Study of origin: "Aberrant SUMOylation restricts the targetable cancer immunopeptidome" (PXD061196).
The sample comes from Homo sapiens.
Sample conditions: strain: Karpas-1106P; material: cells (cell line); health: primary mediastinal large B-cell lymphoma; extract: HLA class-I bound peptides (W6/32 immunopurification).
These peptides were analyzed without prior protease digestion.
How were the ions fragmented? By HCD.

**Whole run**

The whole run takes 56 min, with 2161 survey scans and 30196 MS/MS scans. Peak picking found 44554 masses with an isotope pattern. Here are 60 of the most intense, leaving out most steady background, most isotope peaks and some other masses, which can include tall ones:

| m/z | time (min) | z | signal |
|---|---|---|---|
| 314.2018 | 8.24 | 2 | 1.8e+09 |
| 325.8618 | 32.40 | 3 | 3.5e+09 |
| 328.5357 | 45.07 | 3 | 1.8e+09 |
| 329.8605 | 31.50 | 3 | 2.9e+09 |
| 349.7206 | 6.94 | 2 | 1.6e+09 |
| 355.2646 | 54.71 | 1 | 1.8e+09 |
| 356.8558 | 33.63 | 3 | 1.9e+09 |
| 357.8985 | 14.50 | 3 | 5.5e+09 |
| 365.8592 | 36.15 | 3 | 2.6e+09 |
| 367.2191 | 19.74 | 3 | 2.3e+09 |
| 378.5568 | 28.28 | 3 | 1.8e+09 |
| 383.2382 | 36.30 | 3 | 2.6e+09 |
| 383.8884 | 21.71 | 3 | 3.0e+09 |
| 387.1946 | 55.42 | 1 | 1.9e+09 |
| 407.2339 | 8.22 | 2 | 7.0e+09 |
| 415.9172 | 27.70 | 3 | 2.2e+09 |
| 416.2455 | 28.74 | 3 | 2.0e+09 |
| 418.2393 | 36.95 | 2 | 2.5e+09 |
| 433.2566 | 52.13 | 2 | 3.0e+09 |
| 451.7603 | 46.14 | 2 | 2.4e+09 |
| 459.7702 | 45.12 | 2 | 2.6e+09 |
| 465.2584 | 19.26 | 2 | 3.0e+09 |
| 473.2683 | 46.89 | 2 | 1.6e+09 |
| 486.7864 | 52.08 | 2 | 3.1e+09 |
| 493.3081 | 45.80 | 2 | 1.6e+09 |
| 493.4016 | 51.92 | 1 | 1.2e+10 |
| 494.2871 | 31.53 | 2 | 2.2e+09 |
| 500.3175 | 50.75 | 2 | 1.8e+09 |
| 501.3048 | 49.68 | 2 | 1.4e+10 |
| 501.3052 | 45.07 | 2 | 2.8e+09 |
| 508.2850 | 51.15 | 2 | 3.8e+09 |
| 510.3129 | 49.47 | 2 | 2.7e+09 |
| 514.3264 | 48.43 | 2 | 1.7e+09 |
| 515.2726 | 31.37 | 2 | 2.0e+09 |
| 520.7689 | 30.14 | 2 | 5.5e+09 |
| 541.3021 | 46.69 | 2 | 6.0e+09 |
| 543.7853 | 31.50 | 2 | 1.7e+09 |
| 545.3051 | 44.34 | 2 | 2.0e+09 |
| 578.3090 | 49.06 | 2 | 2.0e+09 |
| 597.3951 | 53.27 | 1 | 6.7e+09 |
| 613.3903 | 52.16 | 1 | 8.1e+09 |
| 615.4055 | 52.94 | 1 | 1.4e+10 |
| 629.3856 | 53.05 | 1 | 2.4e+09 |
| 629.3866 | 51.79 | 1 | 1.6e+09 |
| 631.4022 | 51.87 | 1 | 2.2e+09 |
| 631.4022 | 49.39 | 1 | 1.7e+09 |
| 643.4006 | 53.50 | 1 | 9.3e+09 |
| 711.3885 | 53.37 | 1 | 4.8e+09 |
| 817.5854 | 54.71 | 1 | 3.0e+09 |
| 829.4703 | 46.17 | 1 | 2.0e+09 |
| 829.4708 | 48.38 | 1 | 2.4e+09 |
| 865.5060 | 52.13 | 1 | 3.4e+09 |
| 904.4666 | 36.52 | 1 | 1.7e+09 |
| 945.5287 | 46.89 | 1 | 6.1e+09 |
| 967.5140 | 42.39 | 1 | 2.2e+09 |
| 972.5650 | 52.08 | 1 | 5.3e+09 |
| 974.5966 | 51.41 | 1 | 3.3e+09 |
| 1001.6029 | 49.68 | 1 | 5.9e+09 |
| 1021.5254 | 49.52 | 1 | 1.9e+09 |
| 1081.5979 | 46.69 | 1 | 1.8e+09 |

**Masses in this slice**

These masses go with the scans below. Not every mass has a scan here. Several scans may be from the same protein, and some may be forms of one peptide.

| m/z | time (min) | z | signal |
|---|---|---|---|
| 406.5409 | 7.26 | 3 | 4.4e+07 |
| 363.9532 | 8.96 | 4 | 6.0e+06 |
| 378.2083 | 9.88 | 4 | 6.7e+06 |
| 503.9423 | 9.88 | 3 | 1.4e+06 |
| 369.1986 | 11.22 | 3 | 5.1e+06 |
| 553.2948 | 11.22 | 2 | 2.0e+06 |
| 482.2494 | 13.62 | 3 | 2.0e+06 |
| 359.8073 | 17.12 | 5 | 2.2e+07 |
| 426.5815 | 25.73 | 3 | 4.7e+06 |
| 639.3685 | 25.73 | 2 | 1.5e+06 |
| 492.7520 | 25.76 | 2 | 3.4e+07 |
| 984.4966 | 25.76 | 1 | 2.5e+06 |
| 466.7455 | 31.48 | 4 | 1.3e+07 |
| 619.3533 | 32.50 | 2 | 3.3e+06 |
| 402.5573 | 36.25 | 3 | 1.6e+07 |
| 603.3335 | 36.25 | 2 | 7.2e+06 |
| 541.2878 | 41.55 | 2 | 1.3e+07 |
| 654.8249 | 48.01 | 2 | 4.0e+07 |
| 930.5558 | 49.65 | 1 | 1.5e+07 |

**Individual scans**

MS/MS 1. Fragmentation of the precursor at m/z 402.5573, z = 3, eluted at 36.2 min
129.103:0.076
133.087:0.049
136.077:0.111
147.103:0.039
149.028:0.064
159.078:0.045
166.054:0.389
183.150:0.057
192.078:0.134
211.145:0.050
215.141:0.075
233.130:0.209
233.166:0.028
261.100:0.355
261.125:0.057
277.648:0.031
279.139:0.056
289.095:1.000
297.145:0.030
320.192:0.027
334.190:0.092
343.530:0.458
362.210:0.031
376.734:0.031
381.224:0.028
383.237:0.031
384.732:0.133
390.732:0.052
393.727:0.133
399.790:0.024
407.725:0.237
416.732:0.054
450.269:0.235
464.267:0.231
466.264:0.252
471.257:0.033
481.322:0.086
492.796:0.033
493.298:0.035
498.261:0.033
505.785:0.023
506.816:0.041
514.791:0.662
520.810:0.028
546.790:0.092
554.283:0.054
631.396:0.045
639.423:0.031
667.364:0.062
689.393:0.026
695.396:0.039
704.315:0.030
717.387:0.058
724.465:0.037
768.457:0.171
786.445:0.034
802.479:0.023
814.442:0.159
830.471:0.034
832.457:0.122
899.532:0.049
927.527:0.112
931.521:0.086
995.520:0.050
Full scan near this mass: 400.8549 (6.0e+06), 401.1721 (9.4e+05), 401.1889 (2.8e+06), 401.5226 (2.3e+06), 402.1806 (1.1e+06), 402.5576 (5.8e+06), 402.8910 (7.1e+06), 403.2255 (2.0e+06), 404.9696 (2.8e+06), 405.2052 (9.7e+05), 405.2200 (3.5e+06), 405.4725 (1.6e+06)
Possible identities:
#1 LPYHRIFIM(ox) [99%]
From: CCR4-NOT transcription complex subunit 1 (CNOT1, A5YKK6)
Ion assignments:
mz,ion
514.791,y8-CH4SO++
166.054,y1+
466.264,y7-CH4SO++
464.267,b7++
768.457,y6-CH4SO+
814.442,internal PYHRIF
384.732,y6-CH4SO++
832.457,y6+
927.527,b7+
136.077,immonium Y
334.190,b5++
546.790,y8++
931.521,y7-CH4SO+
215.141,y2-CH4SO+
183.150,a2+
279.139,y2+
416.732,y6++
390.732,b6++
995.520,y7+
211.145,b2+
899.532,a7+
631.396,y5-CH4SO+
695.396,y5+
498.261,y7++
362.210,y3-CH4SO+
520.810,b8++
381.224,prec-CH4SO+++

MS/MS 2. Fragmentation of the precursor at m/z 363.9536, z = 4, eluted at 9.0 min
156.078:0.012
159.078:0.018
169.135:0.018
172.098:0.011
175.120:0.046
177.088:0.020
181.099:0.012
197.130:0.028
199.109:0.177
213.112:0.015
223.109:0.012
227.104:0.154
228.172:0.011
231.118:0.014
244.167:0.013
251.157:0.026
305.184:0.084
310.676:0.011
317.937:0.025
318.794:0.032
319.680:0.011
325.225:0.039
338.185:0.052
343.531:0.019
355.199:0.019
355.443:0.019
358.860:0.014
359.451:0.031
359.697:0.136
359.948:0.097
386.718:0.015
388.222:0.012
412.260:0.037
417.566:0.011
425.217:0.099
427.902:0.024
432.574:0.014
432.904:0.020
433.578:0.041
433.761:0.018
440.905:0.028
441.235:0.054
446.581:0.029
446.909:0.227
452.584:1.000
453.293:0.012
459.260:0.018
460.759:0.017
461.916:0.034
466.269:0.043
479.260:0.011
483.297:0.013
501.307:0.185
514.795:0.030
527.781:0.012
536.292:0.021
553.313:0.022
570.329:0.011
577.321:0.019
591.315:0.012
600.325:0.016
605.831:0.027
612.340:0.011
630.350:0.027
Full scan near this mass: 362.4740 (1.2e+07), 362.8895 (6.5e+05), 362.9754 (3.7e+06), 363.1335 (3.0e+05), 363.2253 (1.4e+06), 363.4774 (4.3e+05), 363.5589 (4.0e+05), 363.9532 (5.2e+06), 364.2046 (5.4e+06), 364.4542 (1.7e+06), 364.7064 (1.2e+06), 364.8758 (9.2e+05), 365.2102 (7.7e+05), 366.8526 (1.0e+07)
Possible identities:
#1 PGARARYQKSYR [99%]
From: Small ribosomal subunit protein uS9 (RPS16, P62249)
Ion assignments:
mz,ion
452.584,y11+++
359.697,prec-NH3++++
425.217,y3+
359.948,prec-NH3++++ 13C
305.184,b6++
338.185,y2+
175.120,y1+
433.578,y10+++
359.451,prec-H2O++++
514.795,b9++
605.831,y9-NH3++
553.313,y4+
536.292,y8++
343.531,b9+++
386.718,b7++
213.112,y3++
527.781,y8-NH3++

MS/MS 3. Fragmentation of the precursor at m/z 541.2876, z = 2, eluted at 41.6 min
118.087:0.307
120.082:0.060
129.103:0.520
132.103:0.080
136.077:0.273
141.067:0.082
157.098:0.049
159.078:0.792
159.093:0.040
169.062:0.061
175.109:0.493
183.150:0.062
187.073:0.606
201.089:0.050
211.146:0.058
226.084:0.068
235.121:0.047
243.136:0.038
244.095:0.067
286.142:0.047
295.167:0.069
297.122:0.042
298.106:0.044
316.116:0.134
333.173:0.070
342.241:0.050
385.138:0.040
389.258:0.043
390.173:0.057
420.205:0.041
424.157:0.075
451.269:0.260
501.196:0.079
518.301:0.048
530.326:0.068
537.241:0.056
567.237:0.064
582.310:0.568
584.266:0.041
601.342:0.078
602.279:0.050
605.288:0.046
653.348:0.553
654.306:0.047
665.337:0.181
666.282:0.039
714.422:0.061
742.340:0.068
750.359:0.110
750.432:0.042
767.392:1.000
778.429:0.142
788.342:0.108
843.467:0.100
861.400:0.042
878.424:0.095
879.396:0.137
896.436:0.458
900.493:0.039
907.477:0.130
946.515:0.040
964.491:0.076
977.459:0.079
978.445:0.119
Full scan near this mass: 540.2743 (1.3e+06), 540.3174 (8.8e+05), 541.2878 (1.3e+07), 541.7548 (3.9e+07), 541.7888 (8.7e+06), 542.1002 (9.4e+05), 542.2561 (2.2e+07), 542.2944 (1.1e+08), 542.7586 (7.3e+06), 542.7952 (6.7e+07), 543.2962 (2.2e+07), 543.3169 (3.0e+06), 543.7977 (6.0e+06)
Possible identities:
#1 KIFEM(ox)LEGV [99%]
From: Cancer/testis antigen family 45 member A1 (CT45A1, Q5HYN5) (or a close relative)
Ion assignments:
mz,ion
175.109,y2+
118.087,y1+
665.337,b5+
778.429,b6+
843.467,b7-CH4SO+
601.342,b5-CH4SO+
964.491,b8+
333.173,b5++
714.422,b6-CH4SO+
120.082,immonium F
157.098,y2-H2O+
518.301,b4+
286.142,y3-H2O+
389.258,b3+
750.432,a6+
900.493,b8-CH4SO+

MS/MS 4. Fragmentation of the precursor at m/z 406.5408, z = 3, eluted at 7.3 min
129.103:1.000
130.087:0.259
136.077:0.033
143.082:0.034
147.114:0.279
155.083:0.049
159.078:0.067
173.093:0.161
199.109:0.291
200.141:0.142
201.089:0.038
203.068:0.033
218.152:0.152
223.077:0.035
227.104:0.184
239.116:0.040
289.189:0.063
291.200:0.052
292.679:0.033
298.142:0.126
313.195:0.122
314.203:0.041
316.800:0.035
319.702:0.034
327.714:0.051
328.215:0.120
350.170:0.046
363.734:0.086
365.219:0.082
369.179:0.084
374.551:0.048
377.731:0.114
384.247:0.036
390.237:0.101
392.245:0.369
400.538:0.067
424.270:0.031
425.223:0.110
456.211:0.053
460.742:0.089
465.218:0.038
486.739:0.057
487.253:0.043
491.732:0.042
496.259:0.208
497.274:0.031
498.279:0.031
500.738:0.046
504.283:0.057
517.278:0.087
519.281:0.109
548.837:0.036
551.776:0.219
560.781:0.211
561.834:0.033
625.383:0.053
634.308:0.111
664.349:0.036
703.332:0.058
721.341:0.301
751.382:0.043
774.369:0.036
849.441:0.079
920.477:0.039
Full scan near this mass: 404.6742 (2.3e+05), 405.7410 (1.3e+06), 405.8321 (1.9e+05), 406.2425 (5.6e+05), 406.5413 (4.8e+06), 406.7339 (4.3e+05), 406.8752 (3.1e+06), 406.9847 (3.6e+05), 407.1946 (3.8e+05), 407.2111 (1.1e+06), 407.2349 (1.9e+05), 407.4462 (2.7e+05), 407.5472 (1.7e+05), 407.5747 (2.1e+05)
Possible identities:
#1 PEAAKSDETAAK [99%]
From: Heat shock protein beta-1 (HSPB1, P04792)
Ion assignments:
mz,ion
129.103,y1-H2O+
721.341,y7+
199.109,a2+
147.114,y1+
130.087,y1-NH3+
551.776,y11-H2O++
560.781,y11++
496.259,y10++
227.104,b2+
173.093,internal TA
218.152,y2+
200.141,y2-H2O+
298.142,b3+
634.308,y6+
425.223,y8++
519.281,y5+
390.237,y4+
460.742,y9++
369.179,b4+
849.441,y8+
400.538,prec-H2O+++
289.189,y3+
703.332,y7-H2O+
456.211,b9-H2O++
155.083,internal TA-H2O
350.170,b7++
500.738,b10++
487.253,y10-H2O++
491.732,b10-H2O++
920.477,y9+
201.089,internal EA
465.218,b9++
143.082,internal AA
203.068,internal SD
497.274,b5+

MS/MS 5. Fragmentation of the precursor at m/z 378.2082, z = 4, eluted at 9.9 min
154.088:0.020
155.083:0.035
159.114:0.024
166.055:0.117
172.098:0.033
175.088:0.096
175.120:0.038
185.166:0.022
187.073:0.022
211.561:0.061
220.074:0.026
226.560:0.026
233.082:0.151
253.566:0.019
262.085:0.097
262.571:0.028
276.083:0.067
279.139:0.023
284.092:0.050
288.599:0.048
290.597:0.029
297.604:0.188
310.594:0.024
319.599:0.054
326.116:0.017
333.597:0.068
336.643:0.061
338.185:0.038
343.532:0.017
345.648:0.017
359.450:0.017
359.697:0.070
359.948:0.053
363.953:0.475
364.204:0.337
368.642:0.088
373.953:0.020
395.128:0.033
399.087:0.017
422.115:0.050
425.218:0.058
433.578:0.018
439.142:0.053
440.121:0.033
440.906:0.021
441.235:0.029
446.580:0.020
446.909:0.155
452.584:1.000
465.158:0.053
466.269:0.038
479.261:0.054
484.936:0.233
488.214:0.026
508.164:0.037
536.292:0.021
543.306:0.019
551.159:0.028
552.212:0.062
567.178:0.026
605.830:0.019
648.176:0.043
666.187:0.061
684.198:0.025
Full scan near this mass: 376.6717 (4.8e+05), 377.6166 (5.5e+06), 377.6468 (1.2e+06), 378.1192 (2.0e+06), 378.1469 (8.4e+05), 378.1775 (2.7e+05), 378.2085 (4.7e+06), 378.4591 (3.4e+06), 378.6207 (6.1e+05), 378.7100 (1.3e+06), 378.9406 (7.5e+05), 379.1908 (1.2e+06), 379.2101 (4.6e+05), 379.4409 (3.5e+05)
Against scan 2, the neutral mass is about 57.02 Da heavier. Recurring here: scan 2's y1+, y2+, y3+, y8++, y10+++ and y11+++. Moved by the same mass, divided by the ion's charge: that scan's b9++ to 543.306 (b10++ here).
Possible identities:
#1 GPGARARYQKSYR [99%]
From: Small ribosomal subunit protein uS9 (RPS16, P62249)
Ion assignments:
mz,ion
452.584,y11+++
363.953,y12++++
364.204,y12++++ 13C
484.936,y12+++
425.218,y3+
479.261,b9++
175.120,y1+
338.185,y2+
155.083,b2+
536.292,y8++
373.953,prec-NH3++++
605.830,y9-NH3++
543.306,b10++
433.578,y10+++

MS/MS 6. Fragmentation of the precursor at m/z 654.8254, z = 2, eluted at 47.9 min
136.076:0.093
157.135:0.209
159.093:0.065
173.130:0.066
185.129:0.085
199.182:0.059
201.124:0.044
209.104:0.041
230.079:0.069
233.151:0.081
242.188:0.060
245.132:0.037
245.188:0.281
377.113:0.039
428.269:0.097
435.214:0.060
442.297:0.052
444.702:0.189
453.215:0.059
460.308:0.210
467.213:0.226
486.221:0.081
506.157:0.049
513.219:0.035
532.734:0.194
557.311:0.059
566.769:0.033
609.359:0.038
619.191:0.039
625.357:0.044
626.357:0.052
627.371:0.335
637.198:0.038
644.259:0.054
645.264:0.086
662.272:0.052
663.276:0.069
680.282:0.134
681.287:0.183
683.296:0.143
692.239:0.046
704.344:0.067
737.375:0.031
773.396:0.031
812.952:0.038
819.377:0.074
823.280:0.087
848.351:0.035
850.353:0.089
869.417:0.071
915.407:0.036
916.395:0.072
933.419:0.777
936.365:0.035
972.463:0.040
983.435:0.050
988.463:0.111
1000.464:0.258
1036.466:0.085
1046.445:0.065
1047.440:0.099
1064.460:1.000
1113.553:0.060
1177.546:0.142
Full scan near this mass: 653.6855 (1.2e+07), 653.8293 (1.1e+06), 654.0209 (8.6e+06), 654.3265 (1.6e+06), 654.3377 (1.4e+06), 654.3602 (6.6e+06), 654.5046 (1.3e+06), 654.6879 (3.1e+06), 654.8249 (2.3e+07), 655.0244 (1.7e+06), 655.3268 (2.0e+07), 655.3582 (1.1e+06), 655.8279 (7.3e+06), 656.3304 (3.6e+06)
Possible identities:
#1 KLWEM(ox)DNMLI [99%]
From: MORF4 family-associated protein 1-like 1 (MRFAP1L1, Q96HT8) (or a close relative)
Ion assignments:
mz,ion
1064.460,b8+
933.419,b7+
245.188,y2+
1000.464,b8-CH4SO+
467.213,b7++
532.734,b8++
1177.546,b9+
1047.440,b8-NH3+
428.269,b3+
1036.466,a8+
819.377,b6+
916.395,b7-NH3+
869.417,b7-CH4SO+
230.079,internal DN
704.344,b5+
1046.445,b8-H2O+
159.093,immonium W
242.188,b2+
1113.553,b9-CH4SO+
557.311,b4+
506.157,internal EM(ox)DN
377.113,internal M(ox)DN
245.132,internal ML
915.407,b7-H2O+

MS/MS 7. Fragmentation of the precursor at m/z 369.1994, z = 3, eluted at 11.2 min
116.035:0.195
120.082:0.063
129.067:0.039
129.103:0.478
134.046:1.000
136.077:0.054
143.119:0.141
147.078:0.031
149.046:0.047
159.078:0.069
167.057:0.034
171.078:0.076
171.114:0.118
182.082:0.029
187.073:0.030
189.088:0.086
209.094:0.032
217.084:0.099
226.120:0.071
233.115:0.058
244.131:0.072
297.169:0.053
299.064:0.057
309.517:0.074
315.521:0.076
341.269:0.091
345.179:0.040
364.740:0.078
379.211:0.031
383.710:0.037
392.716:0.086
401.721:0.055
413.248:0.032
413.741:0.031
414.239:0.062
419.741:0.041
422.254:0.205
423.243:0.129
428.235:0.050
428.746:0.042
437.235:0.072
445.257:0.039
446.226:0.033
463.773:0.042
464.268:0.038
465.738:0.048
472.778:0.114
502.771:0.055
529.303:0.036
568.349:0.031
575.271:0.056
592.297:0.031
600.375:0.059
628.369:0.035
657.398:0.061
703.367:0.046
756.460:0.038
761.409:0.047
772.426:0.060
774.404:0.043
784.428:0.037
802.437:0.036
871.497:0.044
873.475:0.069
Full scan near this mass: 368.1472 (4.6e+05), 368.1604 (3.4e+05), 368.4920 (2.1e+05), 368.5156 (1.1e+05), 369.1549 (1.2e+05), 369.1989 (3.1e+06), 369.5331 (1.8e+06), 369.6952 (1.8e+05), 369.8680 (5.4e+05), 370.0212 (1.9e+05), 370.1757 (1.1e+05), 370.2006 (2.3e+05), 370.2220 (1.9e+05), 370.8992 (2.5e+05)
Possible identities:
#1 TDKTEKVAVD [99%]
From: Cancer/testis antigen family 45 member A1 (CT45A1, Q5HYN5) (or a close relative)
Ion assignments:
mz,ion
134.046,y1+
116.035,y1-H2O+
143.119,internal VA-CO
171.114,internal VA
217.084,b2+
189.088,a2+
392.716,b7-H2O++
244.131,internal DK
873.475,b8+
233.115,y2+
575.271,b5+
502.771,y9++
401.721,b7++
428.235,b8-H2O++
761.409,y7+
703.367,b6+
871.497,y8-H2O+
345.179,b3+
445.257,y8++
784.428,b7-H2O+
802.437,b7+
446.226,b4+

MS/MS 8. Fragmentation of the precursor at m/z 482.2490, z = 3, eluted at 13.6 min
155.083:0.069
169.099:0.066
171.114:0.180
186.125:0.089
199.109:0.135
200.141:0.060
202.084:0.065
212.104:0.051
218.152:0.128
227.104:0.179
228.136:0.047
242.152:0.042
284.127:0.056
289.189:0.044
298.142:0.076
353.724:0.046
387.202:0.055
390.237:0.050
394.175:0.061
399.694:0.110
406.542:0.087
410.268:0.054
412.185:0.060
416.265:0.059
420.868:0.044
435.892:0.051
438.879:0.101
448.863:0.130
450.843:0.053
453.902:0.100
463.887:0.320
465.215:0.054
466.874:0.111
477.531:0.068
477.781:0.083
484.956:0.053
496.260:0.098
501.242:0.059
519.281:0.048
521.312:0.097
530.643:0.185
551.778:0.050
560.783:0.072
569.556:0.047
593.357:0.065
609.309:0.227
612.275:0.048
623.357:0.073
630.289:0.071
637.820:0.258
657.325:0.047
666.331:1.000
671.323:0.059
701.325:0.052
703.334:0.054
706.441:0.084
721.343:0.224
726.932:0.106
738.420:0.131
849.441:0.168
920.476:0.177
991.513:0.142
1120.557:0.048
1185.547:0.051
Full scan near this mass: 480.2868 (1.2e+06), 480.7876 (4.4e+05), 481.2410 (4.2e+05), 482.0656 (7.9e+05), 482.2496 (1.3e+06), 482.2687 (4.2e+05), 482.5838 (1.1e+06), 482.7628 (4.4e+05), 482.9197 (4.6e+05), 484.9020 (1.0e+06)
Compared with scan 4, the neutral mass is about 227.12 Da heavier. Shared peaks include scan 4's y3+, y4+, y5+, y7+, y8+, y9+, y10++ and y11++.
Possible identities:
#1 LGGPEAAKSDETAAK [99%]
From: Heat shock protein beta-1 (HSPB1, P04792)
Ion assignments:
mz,ion
666.331,y14++
637.820,y13++
609.309,y12++
721.343,y7+
171.114,b2+
227.104,internal PE
920.476,y9+
849.441,y8+
991.513,y10+
199.109,internal PE-CO
218.152,y2+
496.260,y10++
406.542,y12+++
298.142,internal PEA
560.783,y11++
155.083,internal GP
200.141,a3+
284.127,internal GPE
703.334,y7-H2O+
212.104,internal GGP
390.237,y4+
551.778,y11-H2O++
1120.557,y11+
519.281,y5+
228.136,b3+
657.325,y14-H2O++
289.189,y3+

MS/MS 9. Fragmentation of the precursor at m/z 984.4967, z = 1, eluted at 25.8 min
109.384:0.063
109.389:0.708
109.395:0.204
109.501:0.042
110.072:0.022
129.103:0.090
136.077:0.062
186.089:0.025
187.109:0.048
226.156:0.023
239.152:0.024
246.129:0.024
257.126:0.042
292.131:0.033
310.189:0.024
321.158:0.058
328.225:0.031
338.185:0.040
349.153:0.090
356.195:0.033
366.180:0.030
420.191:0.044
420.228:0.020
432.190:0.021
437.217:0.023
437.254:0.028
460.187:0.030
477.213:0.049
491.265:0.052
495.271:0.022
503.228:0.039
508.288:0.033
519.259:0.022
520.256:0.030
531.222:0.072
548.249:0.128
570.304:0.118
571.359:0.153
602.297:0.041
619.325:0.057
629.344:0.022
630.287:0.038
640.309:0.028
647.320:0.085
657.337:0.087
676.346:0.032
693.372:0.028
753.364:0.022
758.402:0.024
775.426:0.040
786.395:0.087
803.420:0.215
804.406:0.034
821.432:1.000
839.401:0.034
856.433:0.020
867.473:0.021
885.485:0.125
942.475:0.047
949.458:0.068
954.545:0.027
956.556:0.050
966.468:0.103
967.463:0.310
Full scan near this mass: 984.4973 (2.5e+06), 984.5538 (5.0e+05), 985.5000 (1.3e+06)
Possible identities:
#1 GAYGQAVRY [99%]
From: Vacuolar protein sorting-associated protein 51 homolog (VPS51, Q9UID3)
Ion assignments:
mz,ion
967.463,prec-NH3+
803.420,b8+
548.249,b6+
349.153,b4+
786.395,b8-NH3+
647.320,b7+
531.222,b6-NH3+
136.077,immonium Y
321.158,a4+
619.325,y5-NH3+
491.265,y4-NH3+
477.213,b5+
420.191,internal AYGQ
257.126,internal GQA
338.185,y2+
775.426,a8+
630.287,b7-NH3+
508.288,y4+
356.195,internal GQAV
292.131,b3+
676.346,y6-NH3+
520.256,a6+
460.187,b5-NH3+
693.372,y6+
437.254,y3+
856.433,y7+

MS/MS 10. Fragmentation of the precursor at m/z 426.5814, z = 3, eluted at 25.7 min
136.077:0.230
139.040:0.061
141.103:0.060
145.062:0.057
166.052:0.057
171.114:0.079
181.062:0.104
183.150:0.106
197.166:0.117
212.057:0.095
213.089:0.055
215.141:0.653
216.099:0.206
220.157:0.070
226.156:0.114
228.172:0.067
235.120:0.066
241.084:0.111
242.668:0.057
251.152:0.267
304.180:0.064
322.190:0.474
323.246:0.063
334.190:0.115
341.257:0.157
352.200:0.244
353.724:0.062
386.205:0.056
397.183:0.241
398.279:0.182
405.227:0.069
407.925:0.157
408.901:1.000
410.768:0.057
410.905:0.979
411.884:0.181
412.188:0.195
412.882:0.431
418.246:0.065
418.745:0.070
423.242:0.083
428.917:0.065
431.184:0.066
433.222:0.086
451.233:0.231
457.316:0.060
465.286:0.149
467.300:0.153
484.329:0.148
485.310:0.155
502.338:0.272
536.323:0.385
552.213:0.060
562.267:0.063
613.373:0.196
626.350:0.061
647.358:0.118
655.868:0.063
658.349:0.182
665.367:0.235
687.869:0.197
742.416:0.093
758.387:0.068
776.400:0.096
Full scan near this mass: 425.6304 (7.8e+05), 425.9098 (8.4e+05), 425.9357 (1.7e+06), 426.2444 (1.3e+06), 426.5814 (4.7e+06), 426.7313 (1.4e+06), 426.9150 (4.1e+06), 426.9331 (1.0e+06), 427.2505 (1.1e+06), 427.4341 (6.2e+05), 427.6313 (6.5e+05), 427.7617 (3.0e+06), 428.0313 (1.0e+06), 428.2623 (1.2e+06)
Possible identities:
#1 KVLGSQEALHPV [99%]
From: Amine oxidase [flavin-containing] A (MAOA, P21397)
Ion assignments:
mz,ion
215.141,y2+
322.190,internal ALH
536.323,y5+
352.200,y3+
665.367,y6+
451.233,internal EALH
613.373,b6+
398.279,b4+
341.257,b3+
485.310,b5+
467.300,b5-H2O+
465.286,y4+
647.358,y6-H2O+
334.190,y3-H2O+
776.400,y7-NH3+
742.416,b7+
228.172,b2+
323.246,b3-H2O+
457.316,a5+
386.205,internal LGSQ

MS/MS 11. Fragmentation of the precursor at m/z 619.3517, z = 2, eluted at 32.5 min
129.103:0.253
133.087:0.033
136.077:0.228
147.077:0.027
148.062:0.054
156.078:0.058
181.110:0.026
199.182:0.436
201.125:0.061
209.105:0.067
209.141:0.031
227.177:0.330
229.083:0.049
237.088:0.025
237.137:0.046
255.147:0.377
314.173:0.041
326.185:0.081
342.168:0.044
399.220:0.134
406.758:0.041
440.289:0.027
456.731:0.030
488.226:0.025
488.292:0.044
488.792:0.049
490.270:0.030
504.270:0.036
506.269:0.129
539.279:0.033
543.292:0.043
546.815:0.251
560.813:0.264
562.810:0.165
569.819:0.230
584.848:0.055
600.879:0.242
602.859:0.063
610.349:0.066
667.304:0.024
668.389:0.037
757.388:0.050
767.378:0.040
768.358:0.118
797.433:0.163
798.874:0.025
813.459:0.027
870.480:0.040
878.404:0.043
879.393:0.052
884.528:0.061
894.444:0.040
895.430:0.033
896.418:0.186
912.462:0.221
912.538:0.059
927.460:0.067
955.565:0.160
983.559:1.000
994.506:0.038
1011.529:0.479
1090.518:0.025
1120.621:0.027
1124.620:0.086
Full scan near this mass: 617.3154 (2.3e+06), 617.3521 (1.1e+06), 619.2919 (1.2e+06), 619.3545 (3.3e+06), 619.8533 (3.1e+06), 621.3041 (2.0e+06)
Possible identities:
#1 LLVDERSVAHV [99%]
From: CCR4-NOT transcription complex subunit 1 (CNOT1, A5YKK6)
Ion assignments:
mz,ion
983.559,b9+
1011.529,y9+
199.182,a2+
255.147,y2+
227.177,b2+
560.813,b10++
912.462,y8+
562.810,y10++
797.433,y7+
955.565,a9+
399.220,y7++
506.269,y9++
1124.620,y10+
326.185,y3+
209.105,internal AH
610.349,prec-H2O++
237.137,y2-H2O+
894.444,y8-H2O+
994.506,y9-NH3+
668.389,y6+
895.430,y8-NH3+
456.731,y8++
1120.621,b10+
813.459,b7+
181.110,internal AH-CO

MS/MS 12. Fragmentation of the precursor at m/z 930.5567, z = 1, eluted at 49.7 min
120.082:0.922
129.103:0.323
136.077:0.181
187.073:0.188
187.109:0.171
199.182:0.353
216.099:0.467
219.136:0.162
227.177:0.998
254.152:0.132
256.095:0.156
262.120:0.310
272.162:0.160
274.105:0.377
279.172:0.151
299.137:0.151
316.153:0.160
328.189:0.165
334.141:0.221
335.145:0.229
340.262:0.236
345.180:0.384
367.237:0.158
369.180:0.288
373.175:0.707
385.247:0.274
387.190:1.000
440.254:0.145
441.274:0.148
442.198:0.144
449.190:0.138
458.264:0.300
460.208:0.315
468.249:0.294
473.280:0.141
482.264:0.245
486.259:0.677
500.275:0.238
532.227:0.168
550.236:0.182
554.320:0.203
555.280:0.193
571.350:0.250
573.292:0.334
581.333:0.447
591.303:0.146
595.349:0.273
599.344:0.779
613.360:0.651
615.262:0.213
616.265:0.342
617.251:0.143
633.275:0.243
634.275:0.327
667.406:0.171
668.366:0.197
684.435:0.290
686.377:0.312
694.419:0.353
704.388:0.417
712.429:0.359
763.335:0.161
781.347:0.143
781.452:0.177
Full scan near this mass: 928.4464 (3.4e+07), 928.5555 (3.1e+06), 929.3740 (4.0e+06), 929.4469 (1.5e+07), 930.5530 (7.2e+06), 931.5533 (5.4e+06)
Possible identities:
#1 LLIGTDVSL [90%]
From: DDB1- and CUL4-associated factor 1 (DCAF1, Q9Y4B6)
Ion assignments:
mz,ion
387.190,internal IGTD
227.177,b2+
373.175,internal GTDV
613.360,b6+
704.388,y7+
274.105,internal GTD
712.429,b7+
199.182,a2+
694.419,b7-H2O+
573.292,y6-H2O+
686.377,y7-H2O+
684.435,a7+
385.247,internal LIGT
595.349,b6-H2O+
340.262,b3+
781.452,b8-H2O+
219.136,y2+
316.153,internal TDV
272.162,internal IGT
256.095,internal GTD-H2O
591.303,y6+
254.152,internal IGT-H2O

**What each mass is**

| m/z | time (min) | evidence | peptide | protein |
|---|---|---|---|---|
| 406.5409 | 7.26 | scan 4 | PEAAKSDETAAK | HSPB1 |
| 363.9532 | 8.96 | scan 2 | PGARARYQKSYR | RPS16 |
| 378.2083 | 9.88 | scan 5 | GPGARARYQKSYR | RPS16 |
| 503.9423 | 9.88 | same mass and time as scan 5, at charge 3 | GPGARARYQKSYR | RPS16 |
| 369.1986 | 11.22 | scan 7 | TDKTEKVAVD | CT45A1 (or a close relative) |
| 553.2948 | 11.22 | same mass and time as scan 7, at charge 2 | TDKTEKVAVD | CT45A1 (or a close relative) |
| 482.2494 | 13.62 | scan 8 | LGGPEAAKSDETAAK | HSPB1 |
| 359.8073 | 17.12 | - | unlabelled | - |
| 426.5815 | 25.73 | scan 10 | KVLGSQEALHPV | MAOA |
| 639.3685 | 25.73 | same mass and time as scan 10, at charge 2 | KVLGSQEALHPV | MAOA |
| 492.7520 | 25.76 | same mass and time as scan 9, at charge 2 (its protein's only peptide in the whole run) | GAYGQAVRY | VPS51 (rests on one peptide) |
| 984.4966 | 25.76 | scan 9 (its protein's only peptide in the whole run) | GAYGQAVRY | VPS51 (rests on one peptide) |
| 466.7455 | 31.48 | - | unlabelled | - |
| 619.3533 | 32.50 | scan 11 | LLVDERSVAHV | CNOT1 |
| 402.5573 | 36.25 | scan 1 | LPYHRIFIM(ox) | CNOT1 |
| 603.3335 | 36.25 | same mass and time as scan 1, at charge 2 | LPYHRIFIM(ox) | CNOT1 |
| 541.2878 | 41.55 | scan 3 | KIFEM(ox)LEGV | CT45A1 (or a close relative) |
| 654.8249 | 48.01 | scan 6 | KLWEM(ox)DNMLI | MRFAP1L1 (or a close relative) |
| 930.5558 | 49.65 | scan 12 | LLIGTDVSL | DCAF1 |

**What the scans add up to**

- Scans 1 and 11: 2 peptides of CCR4-NOT transcription complex subunit 1 (CNOT1, A5YKK6). These scans cover residues 1769-1779 and 1988-1996 of its 2376 residues.
- Scans 2 and 5: 2 peptides of Small ribosomal subunit protein uS9 (RPS16, P62249). These scans cover residues 134-146 of its 146 residues.
- Scans 3 and 7: 2 peptides of Cancer/testis antigen family 45 member A1 (CT45A1, Q5HYN5). These scans cover residues 2-11 and 143-151 of its 189 residues. Each could also come from a close relative.
- Scans 4 and 8: 2 peptides of Heat shock protein beta-1 (HSPB1, P04792). These scans cover residues 191-205 of its 205 residues.